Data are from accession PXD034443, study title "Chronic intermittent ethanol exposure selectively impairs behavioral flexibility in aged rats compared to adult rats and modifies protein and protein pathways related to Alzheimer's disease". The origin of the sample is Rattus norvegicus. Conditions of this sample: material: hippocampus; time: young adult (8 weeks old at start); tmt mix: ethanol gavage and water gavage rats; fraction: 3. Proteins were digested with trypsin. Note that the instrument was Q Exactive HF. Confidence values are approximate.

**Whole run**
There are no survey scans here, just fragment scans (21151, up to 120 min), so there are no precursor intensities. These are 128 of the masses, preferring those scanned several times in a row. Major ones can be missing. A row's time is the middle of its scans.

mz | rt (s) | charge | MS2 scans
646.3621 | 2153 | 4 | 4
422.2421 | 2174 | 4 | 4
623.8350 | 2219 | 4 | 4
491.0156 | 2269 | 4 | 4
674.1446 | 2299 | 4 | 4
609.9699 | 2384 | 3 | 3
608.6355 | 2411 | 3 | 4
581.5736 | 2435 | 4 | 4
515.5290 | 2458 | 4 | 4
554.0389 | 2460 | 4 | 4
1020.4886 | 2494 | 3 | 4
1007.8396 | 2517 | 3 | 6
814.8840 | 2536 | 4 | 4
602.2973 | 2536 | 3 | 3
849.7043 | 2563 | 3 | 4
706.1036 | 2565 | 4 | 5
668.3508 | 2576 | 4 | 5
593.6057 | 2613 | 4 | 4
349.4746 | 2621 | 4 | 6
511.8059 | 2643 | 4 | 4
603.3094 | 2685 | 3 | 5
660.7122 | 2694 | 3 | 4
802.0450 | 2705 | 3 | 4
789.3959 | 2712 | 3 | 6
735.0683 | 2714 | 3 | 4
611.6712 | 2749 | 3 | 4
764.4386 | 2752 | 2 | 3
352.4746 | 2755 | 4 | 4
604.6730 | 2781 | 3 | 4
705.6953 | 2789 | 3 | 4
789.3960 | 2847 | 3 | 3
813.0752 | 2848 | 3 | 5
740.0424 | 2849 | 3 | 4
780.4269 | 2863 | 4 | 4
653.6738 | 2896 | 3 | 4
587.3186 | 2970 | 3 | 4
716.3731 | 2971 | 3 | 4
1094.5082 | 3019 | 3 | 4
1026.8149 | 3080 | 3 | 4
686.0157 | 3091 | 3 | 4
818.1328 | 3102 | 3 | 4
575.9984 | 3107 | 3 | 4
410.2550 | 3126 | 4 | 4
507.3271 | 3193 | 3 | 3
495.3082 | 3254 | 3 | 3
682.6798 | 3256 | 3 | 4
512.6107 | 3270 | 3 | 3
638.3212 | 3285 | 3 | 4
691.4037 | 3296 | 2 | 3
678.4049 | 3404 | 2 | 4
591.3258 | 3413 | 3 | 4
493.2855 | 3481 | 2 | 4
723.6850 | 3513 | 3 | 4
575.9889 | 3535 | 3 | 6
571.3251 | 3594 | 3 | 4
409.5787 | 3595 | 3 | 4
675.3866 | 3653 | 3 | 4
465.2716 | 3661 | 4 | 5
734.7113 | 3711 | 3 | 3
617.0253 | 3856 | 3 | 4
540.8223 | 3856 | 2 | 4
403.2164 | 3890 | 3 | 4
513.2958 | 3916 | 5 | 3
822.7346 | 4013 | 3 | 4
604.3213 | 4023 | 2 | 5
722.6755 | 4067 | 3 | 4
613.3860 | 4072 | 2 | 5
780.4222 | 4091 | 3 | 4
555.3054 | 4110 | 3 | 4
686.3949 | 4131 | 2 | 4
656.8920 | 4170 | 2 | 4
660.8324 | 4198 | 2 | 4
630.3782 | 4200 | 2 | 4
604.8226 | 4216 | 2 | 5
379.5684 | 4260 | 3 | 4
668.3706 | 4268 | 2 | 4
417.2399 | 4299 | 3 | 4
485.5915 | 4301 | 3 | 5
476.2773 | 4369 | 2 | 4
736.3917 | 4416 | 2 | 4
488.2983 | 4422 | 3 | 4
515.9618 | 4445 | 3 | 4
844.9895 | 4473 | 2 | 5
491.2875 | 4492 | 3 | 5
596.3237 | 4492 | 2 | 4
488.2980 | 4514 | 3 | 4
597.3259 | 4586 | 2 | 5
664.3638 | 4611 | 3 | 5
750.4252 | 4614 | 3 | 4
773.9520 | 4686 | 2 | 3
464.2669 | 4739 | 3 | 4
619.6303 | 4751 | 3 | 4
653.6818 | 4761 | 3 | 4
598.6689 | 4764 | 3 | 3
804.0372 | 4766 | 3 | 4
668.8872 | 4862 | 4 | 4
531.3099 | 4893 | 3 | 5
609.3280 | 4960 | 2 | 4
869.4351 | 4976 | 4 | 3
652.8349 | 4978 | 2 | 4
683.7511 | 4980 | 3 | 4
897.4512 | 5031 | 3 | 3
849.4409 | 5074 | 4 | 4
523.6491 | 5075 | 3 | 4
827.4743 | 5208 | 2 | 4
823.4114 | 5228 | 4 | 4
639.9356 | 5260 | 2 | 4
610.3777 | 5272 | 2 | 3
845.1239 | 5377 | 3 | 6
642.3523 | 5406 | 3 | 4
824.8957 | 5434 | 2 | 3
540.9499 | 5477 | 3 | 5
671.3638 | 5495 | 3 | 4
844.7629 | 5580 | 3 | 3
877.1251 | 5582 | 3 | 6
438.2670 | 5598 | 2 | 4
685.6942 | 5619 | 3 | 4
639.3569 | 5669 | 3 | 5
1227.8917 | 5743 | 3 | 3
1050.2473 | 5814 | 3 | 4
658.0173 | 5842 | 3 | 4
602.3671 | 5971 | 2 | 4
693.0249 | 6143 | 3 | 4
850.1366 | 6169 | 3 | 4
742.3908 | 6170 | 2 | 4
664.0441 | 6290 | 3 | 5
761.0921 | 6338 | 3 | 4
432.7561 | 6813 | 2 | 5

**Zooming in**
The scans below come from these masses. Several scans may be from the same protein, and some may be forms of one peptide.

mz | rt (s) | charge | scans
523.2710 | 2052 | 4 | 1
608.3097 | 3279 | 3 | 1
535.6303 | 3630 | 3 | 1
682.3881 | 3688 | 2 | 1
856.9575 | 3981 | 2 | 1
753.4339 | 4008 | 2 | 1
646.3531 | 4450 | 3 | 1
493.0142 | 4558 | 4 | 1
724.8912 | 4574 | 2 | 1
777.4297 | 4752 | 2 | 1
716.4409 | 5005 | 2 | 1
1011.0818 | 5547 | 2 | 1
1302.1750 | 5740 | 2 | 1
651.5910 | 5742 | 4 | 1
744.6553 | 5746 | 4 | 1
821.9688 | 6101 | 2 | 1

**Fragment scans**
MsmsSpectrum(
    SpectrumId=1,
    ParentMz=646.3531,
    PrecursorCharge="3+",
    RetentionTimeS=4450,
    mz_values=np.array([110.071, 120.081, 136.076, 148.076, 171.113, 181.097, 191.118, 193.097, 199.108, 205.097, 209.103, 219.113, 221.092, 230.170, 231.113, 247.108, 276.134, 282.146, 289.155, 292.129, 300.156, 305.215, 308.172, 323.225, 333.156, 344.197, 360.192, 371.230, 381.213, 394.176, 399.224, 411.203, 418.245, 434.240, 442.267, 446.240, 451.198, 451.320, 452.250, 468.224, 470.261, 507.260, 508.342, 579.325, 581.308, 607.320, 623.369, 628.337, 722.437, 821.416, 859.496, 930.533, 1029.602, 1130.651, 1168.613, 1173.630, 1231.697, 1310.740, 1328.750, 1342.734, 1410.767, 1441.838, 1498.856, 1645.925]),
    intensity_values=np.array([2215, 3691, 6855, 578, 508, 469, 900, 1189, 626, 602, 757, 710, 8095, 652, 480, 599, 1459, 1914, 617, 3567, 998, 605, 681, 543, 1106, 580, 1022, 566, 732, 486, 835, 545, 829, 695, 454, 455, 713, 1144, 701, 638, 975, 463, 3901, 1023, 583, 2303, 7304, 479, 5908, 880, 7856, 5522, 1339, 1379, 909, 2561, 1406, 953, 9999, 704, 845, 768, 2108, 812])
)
Fragment assignments:
451.320,y(1) +K[TMTpro]
508.342,y(2) +G
623.369,y(3) +D
722.437,y(4) +V
859.496,y(5) +H
930.533,y(6) +A
1029.602,y(7) +V
1130.651,y(8) +T
1231.697,y(9) +T
1328.750,y(10) +P
1441.838,y(11) +L
1498.856,y(12) +G
1645.925,y(13) +F
221.092,b(2) +YG
292.129,b(3) +A
1310.740,y(10)-18
193.097,a(2)
171.113,int(GL)
181.097,int(PT-18)
191.118,int(AF-28)
199.108,int(PT)
205.097,int(FG)
209.103,int(AH)
219.113,int(AF)
276.134,int(GAF)
282.146,int(PTT-18)
300.156,int(PTT)
308.172,int(VAH)
333.156,int(GAFG)
399.224,int(PTTV)
470.261,int(PTTVA)
607.320,int(PTTVAH)
110.071,immonium H
120.081,immonium F
136.076,immonium Y
305.215,tag ion
Leading candidate: YGAFGLPTTVAHVDGK[TMTpro]
Reliability: 99%
Alternatives: none
From: Glutathione S-transferase kappa 1 (Gstk1, P24473)

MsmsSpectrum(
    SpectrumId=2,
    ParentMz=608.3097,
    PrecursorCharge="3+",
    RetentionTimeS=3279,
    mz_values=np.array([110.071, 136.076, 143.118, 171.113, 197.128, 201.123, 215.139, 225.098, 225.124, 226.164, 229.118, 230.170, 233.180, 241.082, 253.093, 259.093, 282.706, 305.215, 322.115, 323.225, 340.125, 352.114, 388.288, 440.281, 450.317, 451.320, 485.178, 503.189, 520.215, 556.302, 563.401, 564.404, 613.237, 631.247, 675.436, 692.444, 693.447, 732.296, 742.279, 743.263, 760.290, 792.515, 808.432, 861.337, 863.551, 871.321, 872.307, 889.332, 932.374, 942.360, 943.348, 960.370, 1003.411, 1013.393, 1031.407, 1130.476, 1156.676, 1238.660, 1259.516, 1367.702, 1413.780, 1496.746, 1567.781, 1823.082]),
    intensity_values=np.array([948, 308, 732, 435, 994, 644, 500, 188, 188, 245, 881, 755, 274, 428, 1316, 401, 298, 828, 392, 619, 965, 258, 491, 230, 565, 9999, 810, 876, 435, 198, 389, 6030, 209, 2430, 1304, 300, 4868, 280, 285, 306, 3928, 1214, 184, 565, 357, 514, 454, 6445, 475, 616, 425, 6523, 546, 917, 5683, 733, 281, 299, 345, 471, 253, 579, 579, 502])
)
Fragment assignments:
451.320,y(1) +K[TMTpro]
226.164,y(1)^2
564.404,y(2) +L
282.706,y(2)^2
693.447,y(3) +E
792.515,y(4) +V
863.551,y(5) +A
253.093,b(2) +DH
340.125,b(3) +S
503.189,b(4) +Y
631.247,b(5) +Q
760.290,b(6) +E
889.332,b(7) +E
960.370,b(8) +A
1031.407,b(9) +A
1130.476,b(10) +V
1259.516,b(11) +E
675.436,y(3)-18
322.115,b(3)-18
485.178,b(4)-18
613.237,b(5)-18
742.279,b(6)-18
743.263,b(6)-17
871.321,b(7)-18
872.307,b(7)-17
942.360,b(8)-18
943.348,b(8)-17
1013.393,b(9)-18
225.098,a(2)
732.296,a(6)
861.337,a(7)
932.374,a(8)
1003.411,a(9)
143.118,int(AV-28)
171.113,int(AV)
201.123,int(VE-28)
229.118,int(VE)
241.082,int(EE-18)
259.093,int(EE)
110.071,immonium H
136.076,immonium Y
305.215,tag ion
Leading candidate: DHSYQEEAAVELK[TMTpro]
Reliability: 99%
Alternatives: none
From: Myelin-oligodendrocyte glycoprotein (Mog, Q63345)

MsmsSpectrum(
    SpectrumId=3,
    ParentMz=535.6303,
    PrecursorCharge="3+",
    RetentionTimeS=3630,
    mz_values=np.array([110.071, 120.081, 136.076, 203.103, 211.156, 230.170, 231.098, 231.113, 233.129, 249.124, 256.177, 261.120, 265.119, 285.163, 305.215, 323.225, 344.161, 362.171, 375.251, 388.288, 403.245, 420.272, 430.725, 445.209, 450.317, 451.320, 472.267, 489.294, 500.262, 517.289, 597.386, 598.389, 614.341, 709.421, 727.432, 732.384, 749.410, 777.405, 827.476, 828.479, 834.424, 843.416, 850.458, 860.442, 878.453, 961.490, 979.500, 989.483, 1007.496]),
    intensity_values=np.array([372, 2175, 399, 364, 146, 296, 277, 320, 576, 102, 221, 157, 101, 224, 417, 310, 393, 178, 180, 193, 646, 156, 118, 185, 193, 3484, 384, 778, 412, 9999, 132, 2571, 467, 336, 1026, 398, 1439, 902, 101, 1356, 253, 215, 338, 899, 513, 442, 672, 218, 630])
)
Fragment assignments:
451.320,y(1) +K[TMTpro]
598.389,y(2) +F
727.432,y(3) +E
828.479,y(4) +T
256.177,b(2) +RV
403.245,b(3) +F
517.289,b(4) +N
614.341,b(5) +P
777.405,b(6) +Y
878.453,b(7) +T
1007.496,b(8) +E
709.421,y(3)-18
120.081,b(2)-17^2
500.262,b(4)-17
860.442,b(7)-18
430.725,b(7)-18^2
989.483,b(8)-18
375.251,a(3)
489.294,a(4)
749.410,a(6)
850.458,a(7)
979.500,a(8)
203.103,int(TE-28)
231.098,int(TE)
265.119,int(YT)
344.161,int(PYT-18)
362.171,int(PYT)
136.076,immonium Y
305.215,tag ion
Leading candidate: RVFNPYTEFK[TMTpro]
Reliability: 99%
Alternatives: none
From: EF-hand domain-containing protein D2 (Efhd2, Q4FZY0)

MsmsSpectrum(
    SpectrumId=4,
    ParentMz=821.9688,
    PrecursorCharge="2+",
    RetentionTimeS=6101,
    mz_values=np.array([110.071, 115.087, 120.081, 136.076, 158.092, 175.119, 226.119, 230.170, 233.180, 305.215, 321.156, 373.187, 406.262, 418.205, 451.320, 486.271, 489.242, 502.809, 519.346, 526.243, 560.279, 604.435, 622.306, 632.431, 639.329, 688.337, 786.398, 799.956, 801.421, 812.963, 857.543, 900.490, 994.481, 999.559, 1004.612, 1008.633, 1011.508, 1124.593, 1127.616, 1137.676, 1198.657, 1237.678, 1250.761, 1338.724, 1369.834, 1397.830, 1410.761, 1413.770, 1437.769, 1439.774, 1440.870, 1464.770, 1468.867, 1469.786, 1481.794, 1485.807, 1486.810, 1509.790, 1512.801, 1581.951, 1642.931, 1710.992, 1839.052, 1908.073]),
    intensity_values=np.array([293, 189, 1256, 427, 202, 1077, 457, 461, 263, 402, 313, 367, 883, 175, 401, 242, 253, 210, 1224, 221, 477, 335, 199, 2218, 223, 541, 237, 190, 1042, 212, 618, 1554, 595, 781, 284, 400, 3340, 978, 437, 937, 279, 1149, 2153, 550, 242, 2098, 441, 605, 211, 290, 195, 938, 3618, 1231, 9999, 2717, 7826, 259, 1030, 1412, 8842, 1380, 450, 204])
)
Fragment assignments:
175.119,y(1) +R
526.243,y(4) +GMY
639.329,y(5) +L
786.398,y(6) +F
1011.508,y(8) +PQ
1124.593,y(9) +L
1237.678,y(10) +L
406.262,b(1) +[TMTpro]-T
519.346,b(2) +L
632.431,b(3) +L
857.543,b(5) +PQ
1004.612,b(6) +F
158.092,y(1)-17
321.156,y(2)-17
622.306,y(5)-17
994.481,y(8)-17
604.435,a(3)
812.963,precursor-18^2
1642.931,precursor
373.187,int(PQF)
486.271,int(LPQF)
120.081,immonium F
136.076,immonium Y
305.215,tag ion
Leading candidate: [TMTpro]-TLLPQFLGMYR
Reliability: 99%
Alternatives: none
From: Phosphatidylinositol 5-phosphate 4-kinase type-2 gamma (Pip4k2c, O88370) (or a close relative)

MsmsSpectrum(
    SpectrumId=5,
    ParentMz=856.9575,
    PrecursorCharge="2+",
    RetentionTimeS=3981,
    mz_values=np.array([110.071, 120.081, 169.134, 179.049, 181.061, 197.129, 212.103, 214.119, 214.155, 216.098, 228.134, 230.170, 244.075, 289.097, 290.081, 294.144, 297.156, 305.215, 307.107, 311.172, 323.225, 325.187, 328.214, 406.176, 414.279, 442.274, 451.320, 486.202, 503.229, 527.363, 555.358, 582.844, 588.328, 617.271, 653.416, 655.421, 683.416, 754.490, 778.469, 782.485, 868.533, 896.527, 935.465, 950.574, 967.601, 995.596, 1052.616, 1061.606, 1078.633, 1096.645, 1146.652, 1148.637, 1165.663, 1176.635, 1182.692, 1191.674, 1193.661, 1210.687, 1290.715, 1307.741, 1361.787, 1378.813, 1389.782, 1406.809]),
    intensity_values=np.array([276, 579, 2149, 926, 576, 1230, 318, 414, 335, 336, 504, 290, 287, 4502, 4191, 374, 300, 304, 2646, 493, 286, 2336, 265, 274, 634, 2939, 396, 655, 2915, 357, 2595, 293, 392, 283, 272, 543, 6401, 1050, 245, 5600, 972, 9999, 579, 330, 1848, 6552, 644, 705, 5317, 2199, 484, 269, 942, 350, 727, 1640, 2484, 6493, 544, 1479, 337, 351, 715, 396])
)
Fragment assignments:
179.049,y(1) +C[Carbamidomethyl]
307.107,y(2) +Q
406.176,y(3) +V
503.229,y(4) +P
617.271,y(5) +N
442.274,b(1) +[TMTpro]-H
555.358,b(2) +L
683.416,b(3) +Q
782.485,b(4) +V
896.527,b(5) +N
995.596,b(6) +V
1096.645,b(7) +T
1210.687,b(8) +N
1307.741,b(9) +P
1406.809,b(10) +V
289.097,y(2)-18
290.081,y(2)-17
486.202,y(4)-17
1078.633,b(7)-18
1193.661,b(8)-17
1290.715,b(9)-17
1389.782,b(10)-17
414.279,a(1)
527.363,a(2)
655.421,a(3)
754.490,a(4)
868.533,a(5)
967.601,a(6)
1182.692,a(8)
1378.813,a(10)
169.134,int(PV-28)
197.129,int(PV)
212.103,int(NP)
214.119,int(VN)
216.098,int(TN)
228.134,int(QV)
311.172,int(NPV)
325.187,int(PVQ)
110.071,immonium H
305.215,tag ion
Leading candidate: [TMTpro]-HLQVNVTNPVQC[Carbamidomethyl]
Reliability: 99%
Alternatives: none
From: Unconventional myosin-Id (Myo1d, Q63357)

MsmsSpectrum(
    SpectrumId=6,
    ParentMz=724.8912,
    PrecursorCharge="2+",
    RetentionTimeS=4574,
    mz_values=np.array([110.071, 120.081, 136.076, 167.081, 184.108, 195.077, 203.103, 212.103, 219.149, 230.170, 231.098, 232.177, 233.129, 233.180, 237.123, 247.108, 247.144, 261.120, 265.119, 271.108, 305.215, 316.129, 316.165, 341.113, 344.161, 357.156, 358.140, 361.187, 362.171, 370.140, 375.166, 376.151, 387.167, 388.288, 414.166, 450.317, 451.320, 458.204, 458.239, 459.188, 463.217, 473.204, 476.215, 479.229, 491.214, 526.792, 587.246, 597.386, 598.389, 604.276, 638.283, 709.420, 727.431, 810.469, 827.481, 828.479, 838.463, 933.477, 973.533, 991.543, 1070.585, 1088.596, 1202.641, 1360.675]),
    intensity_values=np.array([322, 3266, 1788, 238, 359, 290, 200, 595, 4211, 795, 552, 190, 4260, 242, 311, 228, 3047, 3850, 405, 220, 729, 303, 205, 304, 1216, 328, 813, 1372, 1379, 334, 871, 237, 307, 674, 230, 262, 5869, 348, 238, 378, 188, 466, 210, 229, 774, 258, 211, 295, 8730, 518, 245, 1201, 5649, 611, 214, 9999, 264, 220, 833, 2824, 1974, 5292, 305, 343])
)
Against scan 3, this peptide measures about 156.10 Da lighter. Recurring here: scan 3's y(1), y(2), y(3) and y(4). Shifted by that mass: that scan's b(3) to 247.144 (b(2) here), b(4) to 361.187 (b(3) here), b(5) to 458.239 (b(4) here).
Fragment assignments:
451.320,y(1) +K[TMTpro]
598.389,y(2) +F
727.431,y(3) +E
828.479,y(4) +T
991.543,y(5) +Y
1088.596,y(6) +P
1202.641,y(7) +N
247.144,b(2) +VF
361.187,b(3) +N
458.239,b(4) +P
709.420,y(3)-18
810.469,y(4)-18
973.533,y(5)-18
1070.585,y(6)-18
344.161,b(3)-17
604.276,b(5)-17
219.149,a(2)
184.108,int(NP-28)
203.103,int(TE-28)
212.103,int(NP)
231.098,int(TE)
237.123,int(YT-28)
247.108,int(YT-18)
265.119,int(YT)
362.171,int(PYT)
375.166,int(NPY)
476.215,int(NPYT)
491.214,int(PYTE)
638.283,int(PYTEF)
120.081,immonium F
136.076,immonium Y
305.215,tag ion
Leading candidate: VFNPYTEFK[TMTpro]
Reliability: 99%
Alternatives: none
From: EF-hand domain-containing protein D2 (Efhd2, Q4FZY0)

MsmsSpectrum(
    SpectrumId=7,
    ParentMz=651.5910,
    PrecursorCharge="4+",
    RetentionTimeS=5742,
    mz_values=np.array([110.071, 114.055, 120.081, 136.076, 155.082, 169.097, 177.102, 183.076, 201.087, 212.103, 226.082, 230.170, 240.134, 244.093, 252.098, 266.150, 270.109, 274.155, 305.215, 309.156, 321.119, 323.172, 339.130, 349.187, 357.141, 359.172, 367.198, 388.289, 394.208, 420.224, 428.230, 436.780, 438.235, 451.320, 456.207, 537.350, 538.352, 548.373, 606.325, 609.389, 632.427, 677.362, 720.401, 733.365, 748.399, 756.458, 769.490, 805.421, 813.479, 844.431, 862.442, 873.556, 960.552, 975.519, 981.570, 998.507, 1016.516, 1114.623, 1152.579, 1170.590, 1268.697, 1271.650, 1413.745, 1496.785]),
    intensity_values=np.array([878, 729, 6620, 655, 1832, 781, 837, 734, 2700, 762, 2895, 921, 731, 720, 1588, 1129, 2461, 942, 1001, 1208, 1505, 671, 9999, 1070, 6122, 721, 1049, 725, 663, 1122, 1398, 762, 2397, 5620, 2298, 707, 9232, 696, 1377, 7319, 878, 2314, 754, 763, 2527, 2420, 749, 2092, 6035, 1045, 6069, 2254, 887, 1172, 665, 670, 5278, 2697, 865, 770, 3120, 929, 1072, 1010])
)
Fragment assignments:
451.320,y(1) +K[TMTpro]
538.352,y(2) +S
609.389,y(3) +A
756.458,y(4) +F
813.479,y(5) +G
960.552,y(6) +F
1114.623,y(8) +PG
1268.697,y(10) +PG
114.055,b(1) +[Acetyl]-A
201.087,b(2) +S
183.076,b(2)-18
270.109,b(3)-18
357.141,b(4)-18
456.207,b(5)-18
155.082,int(GP)
169.097,int(PA)
212.103,int(GGP)
240.134,int(APA)
266.150,int(PPA)
309.156,int(GPGP)
359.172,int(GPGF)
367.198,int(PPAT)
438.235,int(PPATA)
120.081,immonium F
305.215,tag ion
Leading candidate: [Acetyl]-ASSSVPPATAPAAAGGPGPGFGFASK[TMTpro]
Reliability: 90%
Alternatives: none
From: Phosphatidylinositol 5-phosphate 4-kinase type-2 gamma (Pip4k2c, O88370)

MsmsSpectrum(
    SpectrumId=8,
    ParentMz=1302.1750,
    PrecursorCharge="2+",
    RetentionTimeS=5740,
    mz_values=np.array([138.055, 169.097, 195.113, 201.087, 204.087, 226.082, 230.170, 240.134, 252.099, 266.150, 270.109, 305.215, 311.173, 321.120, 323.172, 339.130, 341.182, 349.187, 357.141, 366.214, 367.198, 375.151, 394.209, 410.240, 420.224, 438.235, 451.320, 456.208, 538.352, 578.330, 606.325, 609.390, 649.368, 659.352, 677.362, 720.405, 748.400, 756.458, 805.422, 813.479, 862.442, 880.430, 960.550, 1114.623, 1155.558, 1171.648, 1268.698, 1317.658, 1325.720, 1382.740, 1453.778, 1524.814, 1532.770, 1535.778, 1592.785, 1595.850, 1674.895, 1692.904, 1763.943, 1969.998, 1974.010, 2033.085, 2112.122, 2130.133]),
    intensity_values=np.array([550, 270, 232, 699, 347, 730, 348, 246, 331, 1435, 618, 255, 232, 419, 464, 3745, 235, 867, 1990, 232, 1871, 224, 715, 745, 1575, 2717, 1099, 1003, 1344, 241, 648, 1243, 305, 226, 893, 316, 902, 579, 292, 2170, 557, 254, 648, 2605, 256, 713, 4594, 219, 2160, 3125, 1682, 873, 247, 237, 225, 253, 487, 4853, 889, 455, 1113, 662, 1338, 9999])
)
Same neutral mass as scan 7, in a different charge state and at about the same time. Shared peaks include scan 7's y(1), y(2), y(3), y(4), y(5), y(6), y(8) and y(10).
Fragment assignments:
451.320,y(1) +K[TMTpro]
538.352,y(2) +S
609.390,y(3) +A
756.458,y(4) +F
813.479,y(5) +G
960.550,y(6) +F
1114.623,y(8) +PG
1171.648,y(9) +G
1268.698,y(10) +P
1325.720,y(11) +G
1382.740,y(12) +G
1453.778,y(13) +A
1524.814,y(14) +A
1595.850,y(15) +A
1692.904,y(16) +P
1763.943,y(17) +A
2033.085,y(20) +PAT
2130.133,y(21) +P
201.087,b(2) +[Acetyl]-AS
375.151,b(4) +SS
1674.895,y(16)-18
2112.122,y(21)-18
270.109,b(3)-18
357.141,b(4)-18
456.208,b(5)-18
169.097,int(PA)
195.113,int(PP)
240.134,int(APA)
266.150,int(PPA)
311.173,int(APAA)
341.182,int(PATA)
367.198,int(PPAT)
438.235,int(PPATA)
305.215,tag ion
Leading candidate: [Acetyl]-ASSSVPPATAPAAAGGPGPGFGFASK[TMTpro]
Reliability: 99%
Alternatives: none
From: Phosphatidylinositol 5-phosphate 4-kinase type-2 gamma (Pip4k2c, O88370)

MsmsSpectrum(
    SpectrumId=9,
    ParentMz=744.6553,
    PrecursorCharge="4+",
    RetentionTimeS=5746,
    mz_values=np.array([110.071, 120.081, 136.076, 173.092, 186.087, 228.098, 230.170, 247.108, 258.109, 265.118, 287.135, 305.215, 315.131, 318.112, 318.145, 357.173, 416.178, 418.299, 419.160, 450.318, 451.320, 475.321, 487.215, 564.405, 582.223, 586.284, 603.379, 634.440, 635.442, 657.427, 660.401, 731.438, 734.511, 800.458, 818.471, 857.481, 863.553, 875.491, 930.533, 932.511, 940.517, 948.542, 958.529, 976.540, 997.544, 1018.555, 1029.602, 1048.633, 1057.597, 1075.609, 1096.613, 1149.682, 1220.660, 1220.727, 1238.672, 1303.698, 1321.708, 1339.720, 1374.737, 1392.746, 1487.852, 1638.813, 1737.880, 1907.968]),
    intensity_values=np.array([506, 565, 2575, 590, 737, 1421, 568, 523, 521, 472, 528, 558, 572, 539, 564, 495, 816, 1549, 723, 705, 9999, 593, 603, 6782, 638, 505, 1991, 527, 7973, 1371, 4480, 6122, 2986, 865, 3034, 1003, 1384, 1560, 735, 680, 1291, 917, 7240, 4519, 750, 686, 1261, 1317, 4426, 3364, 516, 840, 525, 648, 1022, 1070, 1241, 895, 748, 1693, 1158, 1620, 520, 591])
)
Fragment assignments:
451.320,y(1) +K[TMTpro]
564.405,y(2) +I
635.442,y(3) +A
734.511,y(4) +V
863.553,y(5) +E
1048.633,y(7) +GQ
1149.682,y(8) +T
1220.727,y(9) +A
418.299,b(1) +[TMTpro]-I
475.321,b(2) +G
603.379,b(3) +Q
660.401,b(4) +G
731.438,b(5) +A
818.471,b(6) +S
875.491,b(7) +G
976.540,b(8) +T
1075.609,b(9) +V
1238.672,b(10) +Y
1339.720,b(11) +T
800.458,b(6)-18
857.481,b(7)-18
958.529,b(8)-18
1057.597,b(9)-18
1220.660,b(10)-18
1321.708,b(11)-18
1392.746,b(12)-18
1638.813,b(14)-18
1737.880,b(15)-18
948.542,a(8)
173.092,int(TA)
186.087,int(GQ)
247.108,int(YT-18)
258.109,int(QE)
265.118,int(YT)
287.135,int(TGQ)
315.131,int(GQE)
318.112,int(AMD)
416.178,int(TGQE)
419.160,int(TAMD)
136.076,immonium Y
305.215,tag ion
Leading candidate: [TMTpro]-IGQGASGTVYTAMDVATGQEVAIK[TMTpro]
Reliability: 99%
Alternatives: none
From: Serine/threonine-protein kinase PAK 1 (Pak1, P35465)

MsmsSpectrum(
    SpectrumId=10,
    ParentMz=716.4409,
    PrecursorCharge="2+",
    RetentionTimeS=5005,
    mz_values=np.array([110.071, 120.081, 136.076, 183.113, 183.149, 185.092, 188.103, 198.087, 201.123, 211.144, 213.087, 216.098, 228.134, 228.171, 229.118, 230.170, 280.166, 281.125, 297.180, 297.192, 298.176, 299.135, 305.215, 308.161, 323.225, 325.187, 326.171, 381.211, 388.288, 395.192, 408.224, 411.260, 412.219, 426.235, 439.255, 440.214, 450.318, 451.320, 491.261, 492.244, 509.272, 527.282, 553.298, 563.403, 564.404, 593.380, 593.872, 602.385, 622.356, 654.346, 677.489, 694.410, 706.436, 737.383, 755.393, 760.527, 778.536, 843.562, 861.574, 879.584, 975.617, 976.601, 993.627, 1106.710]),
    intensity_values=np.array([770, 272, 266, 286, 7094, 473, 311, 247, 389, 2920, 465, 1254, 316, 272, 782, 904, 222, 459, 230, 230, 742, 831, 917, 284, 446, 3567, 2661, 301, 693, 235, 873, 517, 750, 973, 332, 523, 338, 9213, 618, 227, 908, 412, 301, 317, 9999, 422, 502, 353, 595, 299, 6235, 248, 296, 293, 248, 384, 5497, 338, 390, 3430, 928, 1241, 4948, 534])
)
Fragment assignments:
451.320,y(1) +K[TMTpro]
564.404,y(2) +L
677.489,y(3) +L
778.536,y(4) +T
879.584,y(5) +T
993.627,y(6) +N
1106.710,y(7) +I
602.385,y(8)^2 +P
229.118,b(2) +LD
326.171,b(3) +P
439.255,b(4) +I
553.298,b(5) +N
654.346,b(6) +T
755.393,b(7) +T
760.527,y(4)-18
861.574,y(5)-18
975.617,y(6)-18
976.601,y(6)-17
593.380,y(8)-18^2
593.872,y(8)-17^2
308.161,b(3)-18
737.383,b(7)-18
201.123,a(2)
298.176,a(3)
411.260,a(4)
183.149,int(PI-28)
185.092,int(DP-28)
188.103,int(NT-28)
198.087,int(NT-18)
211.144,int(PI)
213.087,int(DP)
216.098,int(NT)
228.134,int(IN)
325.187,int(PIN)
426.235,int(PINT)
440.214,int(DPIN)
527.282,int(PINTT)
305.215,tag ion
Leading candidate: LDPINTTLLK[TMTpro]
Reliability: 99%
Alternatives: none
From: Protein NDRG3 (Ndrg3, Q6AYR2)

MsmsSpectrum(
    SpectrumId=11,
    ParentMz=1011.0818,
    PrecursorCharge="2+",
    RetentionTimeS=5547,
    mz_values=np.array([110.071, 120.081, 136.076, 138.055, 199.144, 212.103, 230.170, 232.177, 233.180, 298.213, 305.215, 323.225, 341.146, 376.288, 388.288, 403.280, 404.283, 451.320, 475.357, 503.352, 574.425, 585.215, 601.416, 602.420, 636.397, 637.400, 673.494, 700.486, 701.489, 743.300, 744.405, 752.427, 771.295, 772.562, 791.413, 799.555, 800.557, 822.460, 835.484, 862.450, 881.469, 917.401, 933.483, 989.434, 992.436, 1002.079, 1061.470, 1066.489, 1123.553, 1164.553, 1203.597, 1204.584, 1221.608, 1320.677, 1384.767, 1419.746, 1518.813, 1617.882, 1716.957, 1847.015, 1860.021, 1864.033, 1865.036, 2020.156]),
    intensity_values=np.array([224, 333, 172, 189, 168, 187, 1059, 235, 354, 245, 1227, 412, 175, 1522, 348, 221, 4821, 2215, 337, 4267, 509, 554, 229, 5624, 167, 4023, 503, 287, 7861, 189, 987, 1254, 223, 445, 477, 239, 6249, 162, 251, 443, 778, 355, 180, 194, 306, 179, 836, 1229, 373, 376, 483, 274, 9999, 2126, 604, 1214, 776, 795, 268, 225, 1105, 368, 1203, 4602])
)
Fragment assignments:
451.320,y(1) +K[TMTpro]
637.400,y(2) +W
752.427,y(3) +D
881.469,y(4) +E
1221.608,y(7) +PNE
1320.677,y(8) +V
1419.746,y(9) +V
1518.813,y(10) +V
1617.882,y(11) +V
404.283,b(1) +[TMTpro]-V
503.352,b(2) +V
602.420,b(3) +V
701.489,b(4) +V
800.557,b(5) +V
1384.767,b(10)
1203.597,y(7)-18
1204.584,y(7)-17
376.288,a(1)
475.357,a(2)
574.425,a(3)
673.494,a(4)
772.562,a(5)
1002.079,precursor-18^2
199.144,int(VV)
212.103,int(PN)
298.213,int(VVV)
341.146,int(PNE)
585.215,int(PNEED)
771.295,int(PNEEDW)
305.215,tag ion
Leading candidate: [TMTpro]-VVVVVPNEEDWK[TMTpro]
Reliability: 99%
Alternatives: none
From: Heterogeneous nuclear ribonucleoprotein U-like 2 (Hnrnpul2, D4ABT8)

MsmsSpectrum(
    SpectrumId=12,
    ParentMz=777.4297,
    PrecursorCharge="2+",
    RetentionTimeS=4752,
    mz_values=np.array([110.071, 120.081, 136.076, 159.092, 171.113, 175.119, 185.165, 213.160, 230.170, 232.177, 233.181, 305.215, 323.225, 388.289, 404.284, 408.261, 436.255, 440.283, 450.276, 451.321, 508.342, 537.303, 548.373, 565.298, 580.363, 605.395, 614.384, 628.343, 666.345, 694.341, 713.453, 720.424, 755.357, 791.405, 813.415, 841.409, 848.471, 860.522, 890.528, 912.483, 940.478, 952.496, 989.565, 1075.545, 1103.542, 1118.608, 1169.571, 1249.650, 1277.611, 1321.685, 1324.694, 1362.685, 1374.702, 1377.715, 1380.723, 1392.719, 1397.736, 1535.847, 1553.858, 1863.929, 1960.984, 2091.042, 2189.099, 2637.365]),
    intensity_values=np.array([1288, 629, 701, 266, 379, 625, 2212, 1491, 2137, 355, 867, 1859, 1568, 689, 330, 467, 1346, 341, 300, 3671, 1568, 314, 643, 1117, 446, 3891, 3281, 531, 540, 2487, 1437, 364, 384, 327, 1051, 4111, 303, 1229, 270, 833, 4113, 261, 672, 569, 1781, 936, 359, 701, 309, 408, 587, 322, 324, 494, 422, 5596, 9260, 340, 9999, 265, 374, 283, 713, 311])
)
Fragment assignments:
451.321,y(1) +K[TMTpro]
614.384,y(2) +Y
713.453,y(3) +V
860.522,y(4) +F
989.565,y(5) +E
1118.608,y(6) +E
436.255,b(1) +[TMTpro]-M
565.298,b(2) +E
694.341,b(3) +E
841.409,b(4) +F
940.478,b(5) +V
1103.542,b(6) +Y
408.261,a(1)
537.303,a(2)
666.345,a(3)
813.415,a(4)
912.483,a(5)
1075.545,a(6)
1553.858,precursor
120.081,immonium F
136.076,immonium Y
305.215,tag ion
Leading candidate: [TMTpro]-MEEFVYK[TMTpro]
Reliability: 99%
Alternatives: none
From: Adiponectin receptor 1 (Adipor1, Q6P746)

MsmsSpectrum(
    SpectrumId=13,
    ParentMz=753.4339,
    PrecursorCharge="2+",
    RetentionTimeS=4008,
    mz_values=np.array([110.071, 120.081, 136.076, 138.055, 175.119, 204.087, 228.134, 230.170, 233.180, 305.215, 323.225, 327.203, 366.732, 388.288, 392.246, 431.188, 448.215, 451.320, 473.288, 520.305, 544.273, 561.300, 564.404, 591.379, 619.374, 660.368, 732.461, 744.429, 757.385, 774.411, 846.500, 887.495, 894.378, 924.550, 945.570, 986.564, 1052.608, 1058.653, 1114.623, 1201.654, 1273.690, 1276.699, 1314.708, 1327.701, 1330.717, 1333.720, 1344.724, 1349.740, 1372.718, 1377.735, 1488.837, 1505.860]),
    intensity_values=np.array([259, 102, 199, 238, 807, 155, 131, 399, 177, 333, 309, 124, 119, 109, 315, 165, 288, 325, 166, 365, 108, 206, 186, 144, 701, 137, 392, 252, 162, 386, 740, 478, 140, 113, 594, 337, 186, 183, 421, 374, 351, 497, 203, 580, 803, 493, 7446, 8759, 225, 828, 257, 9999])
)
Fragment assignments:
175.119,y(1) +R
448.215,y(4) +GSE
561.300,y(5) +I
660.368,y(6) +V
774.411,y(7) +N
887.495,y(8) +I
986.564,y(9) +V
1114.623,y(10) +Q
392.246,b(1) +[TMTpro]-S
520.305,b(2) +Q
619.374,b(3) +V
732.461,b(4) +I
846.500,b(5) +N
945.570,b(6) +V
1058.653,b(7) +I
431.188,y(4)-17
544.273,y(5)-17
757.385,y(7)-17
591.379,a(3)
744.429,precursor-18^2
1505.860,precursor
305.215,tag ion
Leading candidate: [TMTpro]-SQVINVIGSER
Reliability: 99%
Alternatives: none
From: Dedicator of cyto-kinesis 1 (Dock1, A0ABK0LYE1)

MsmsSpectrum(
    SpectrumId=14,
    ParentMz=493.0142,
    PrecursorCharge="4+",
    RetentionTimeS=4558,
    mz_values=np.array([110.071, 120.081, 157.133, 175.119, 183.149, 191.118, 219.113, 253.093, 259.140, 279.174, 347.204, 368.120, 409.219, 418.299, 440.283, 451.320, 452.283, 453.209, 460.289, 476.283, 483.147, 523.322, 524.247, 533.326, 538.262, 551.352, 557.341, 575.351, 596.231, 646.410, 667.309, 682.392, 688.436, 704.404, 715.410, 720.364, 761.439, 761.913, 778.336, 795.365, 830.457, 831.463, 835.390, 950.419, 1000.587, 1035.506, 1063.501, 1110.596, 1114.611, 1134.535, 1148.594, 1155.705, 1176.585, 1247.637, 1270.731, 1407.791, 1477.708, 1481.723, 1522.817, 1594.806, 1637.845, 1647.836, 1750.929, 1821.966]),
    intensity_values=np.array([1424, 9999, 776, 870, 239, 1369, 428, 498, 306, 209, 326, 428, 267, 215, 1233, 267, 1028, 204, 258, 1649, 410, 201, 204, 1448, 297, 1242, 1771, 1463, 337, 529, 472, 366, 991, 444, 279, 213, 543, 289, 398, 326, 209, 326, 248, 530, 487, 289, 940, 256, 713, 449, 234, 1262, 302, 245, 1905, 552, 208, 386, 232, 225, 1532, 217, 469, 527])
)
Fragment assignments:
175.119,y(1) +R
476.283,y(4) +SLT
575.351,y(5) +V
688.436,y(6) +L
452.283,b(1) +[TMTpro]-F
523.322,b(2) +A
259.140,y(2)-17
557.341,y(5)-18
279.174,y(5)-18^2
253.093,int(DH)
368.120,int(DDH)
483.147,int(DDHD)
110.071,immonium H
120.081,immonium F
Leading candidate: [TMTpro]-FAIDDHDYLVSLTR
Reliability: 90%
Alternatives: none
From: Phosphatidylinositol 5-phosphate 4-kinase type-2 gamma (Pip4k2c, O88370)

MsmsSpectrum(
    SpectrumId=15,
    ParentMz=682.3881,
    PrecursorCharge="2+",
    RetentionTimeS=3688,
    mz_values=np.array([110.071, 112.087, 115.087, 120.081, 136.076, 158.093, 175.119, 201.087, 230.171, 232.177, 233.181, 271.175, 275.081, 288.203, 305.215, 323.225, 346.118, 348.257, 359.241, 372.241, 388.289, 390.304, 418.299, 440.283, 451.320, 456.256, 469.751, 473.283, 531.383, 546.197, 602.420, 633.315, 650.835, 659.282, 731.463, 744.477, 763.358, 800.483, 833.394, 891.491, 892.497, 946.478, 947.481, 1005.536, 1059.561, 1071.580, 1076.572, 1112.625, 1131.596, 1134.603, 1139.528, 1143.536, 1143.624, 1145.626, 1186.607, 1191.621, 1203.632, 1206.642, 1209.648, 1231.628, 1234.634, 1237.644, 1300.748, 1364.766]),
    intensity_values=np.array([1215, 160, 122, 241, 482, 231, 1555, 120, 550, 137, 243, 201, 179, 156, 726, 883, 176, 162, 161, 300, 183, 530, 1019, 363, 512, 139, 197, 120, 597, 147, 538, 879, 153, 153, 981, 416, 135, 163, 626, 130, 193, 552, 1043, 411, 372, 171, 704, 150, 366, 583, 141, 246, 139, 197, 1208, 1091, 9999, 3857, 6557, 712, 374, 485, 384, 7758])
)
Fragment assignments:
175.119,y(1) +R
288.203,y(2) +I
359.241,y(3) +A
473.283,y(4) +N
633.315,y(5) +C[Carbamidomethyl]
833.394,y(7) +AE
946.478,y(8) +I
418.299,b(1) +[TMTpro]-I
531.383,b(2) +I
602.420,b(3) +A
731.463,b(4) +E
891.491,b(5) +C[Carbamidomethyl]
1005.536,b(6) +N
1076.572,b(7) +A
158.093,y(1)-17
271.175,y(2)-17
456.256,y(4)-17
390.304,a(1)
112.087,immonium R-17
305.215,tag ion
Leading candidate: [TMTpro]-IIAEC[Carbamidomethyl]NAIR
Reliability: 99%
Alternatives: none
From: Catenin alpha 3 (Ctnna3, A0A0G2JX81)

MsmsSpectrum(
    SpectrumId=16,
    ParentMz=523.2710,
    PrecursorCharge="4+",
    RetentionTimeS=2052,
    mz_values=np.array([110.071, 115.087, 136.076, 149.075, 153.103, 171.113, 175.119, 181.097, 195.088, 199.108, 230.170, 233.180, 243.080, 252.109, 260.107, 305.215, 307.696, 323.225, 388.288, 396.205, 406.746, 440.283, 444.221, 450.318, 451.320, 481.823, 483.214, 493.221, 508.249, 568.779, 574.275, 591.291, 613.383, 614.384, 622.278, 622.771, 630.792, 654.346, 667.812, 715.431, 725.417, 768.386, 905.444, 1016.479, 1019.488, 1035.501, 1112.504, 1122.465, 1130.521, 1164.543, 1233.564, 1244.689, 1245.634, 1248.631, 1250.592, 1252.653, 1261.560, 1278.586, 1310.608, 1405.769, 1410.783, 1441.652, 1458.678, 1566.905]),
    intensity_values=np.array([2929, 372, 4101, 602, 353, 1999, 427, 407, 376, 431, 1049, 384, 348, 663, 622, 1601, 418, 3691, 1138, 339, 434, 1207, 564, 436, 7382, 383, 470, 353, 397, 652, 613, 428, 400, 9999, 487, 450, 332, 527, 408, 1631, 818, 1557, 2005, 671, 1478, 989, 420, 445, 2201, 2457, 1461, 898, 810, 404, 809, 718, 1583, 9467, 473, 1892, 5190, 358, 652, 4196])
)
Fragment assignments:
451.320,y(1) +K[TMTpro]
614.384,y(2) +Y
307.696,y(2)^2
715.431,y(3) +T
406.746,y(4)^2 +P
1035.501,b(6)
1164.543,b(7) +E
1278.586,b(8) +N
1261.560,b(8)-17
630.792,b(8)-18^2
1458.678,b(10)-18
1250.592,a(8)
171.113,int(PT-28)
181.097,int(PT-18)
195.088,int(HG)
199.108,int(PT)
252.109,int(NH)
110.071,immonium H
136.076,immonium Y
305.215,tag ion
Leading candidate: [TMTpro]-MQNHGYENPTYK[TMTpro]
Reliability: 99%
Alternatives: none
From: Amyloid beta precursor like protein 2 (Aplp2, P15943)

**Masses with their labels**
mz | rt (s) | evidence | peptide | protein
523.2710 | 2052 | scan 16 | [TMTpro]-MQNHGYENPTYK[TMTpro] | Aplp2
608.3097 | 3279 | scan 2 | DHSYQEEAAVELK[TMTpro] | Mog
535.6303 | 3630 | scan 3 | RVFNPYTEFK[TMTpro] | Efhd2
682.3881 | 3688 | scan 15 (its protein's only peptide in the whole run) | [TMTpro]-IIAEC[Carbamidomethyl]NAIR | Ctnna3 (rests on one peptide)
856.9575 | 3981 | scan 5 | [TMTpro]-HLQVNVTNPVQC[Carbamidomethyl] | Myo1d
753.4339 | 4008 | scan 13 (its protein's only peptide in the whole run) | [TMTpro]-SQVINVIGSER | Dock1 (rests on one peptide)
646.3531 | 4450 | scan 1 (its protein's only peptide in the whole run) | YGAFGLPTTVAHVDGK[TMTpro] | Gstk1 (rests on one peptide)
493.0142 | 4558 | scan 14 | [TMTpro]-FAIDDHDYLVSLTR | Pip4k2c
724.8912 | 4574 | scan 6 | VFNPYTEFK[TMTpro] | Efhd2
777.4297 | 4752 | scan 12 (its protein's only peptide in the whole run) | [TMTpro]-MEEFVYK[TMTpro] | Adipor1 (rests on one peptide)
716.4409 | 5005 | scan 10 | LDPINTTLLK[TMTpro] | Ndrg3
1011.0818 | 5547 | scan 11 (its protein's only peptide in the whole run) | [TMTpro]-VVVVVPNEEDWK[TMTpro] | Hnrnpul2 (rests on one peptide)
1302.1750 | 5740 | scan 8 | [Acetyl]-ASSSVPPATAPAAAGGPGPGFGFASK[TMTpro] | Pip4k2c
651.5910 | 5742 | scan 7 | [Acetyl]-ASSSVPPATAPAAAGGPGPGFGFASK[TMTpro] | Pip4k2c
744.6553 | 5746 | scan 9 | [TMTpro]-IGQGASGTVYTAMDVATGQEVAIK[TMTpro] | Pak1
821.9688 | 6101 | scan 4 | [TMTpro]-TLLPQFLGMYR | Pip4k2c (or a close relative)

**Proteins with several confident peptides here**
- Scans 3 and 6: 2 peptides of EF-hand domain-containing protein D2 (Efhd2, Q4FZY0). These scans cover residues 77-86 of its 239 residues.
- Scans 4, 7, 8 and 14: 3 peptides of Phosphatidylinositol 5-phosphate 4-kinase type-2 gamma (Pip4k2c, O88370). These scans cover residues 2-27, 115-128 and 180-190 of its 420 residues. 1 of the peptides could also come from a close relative.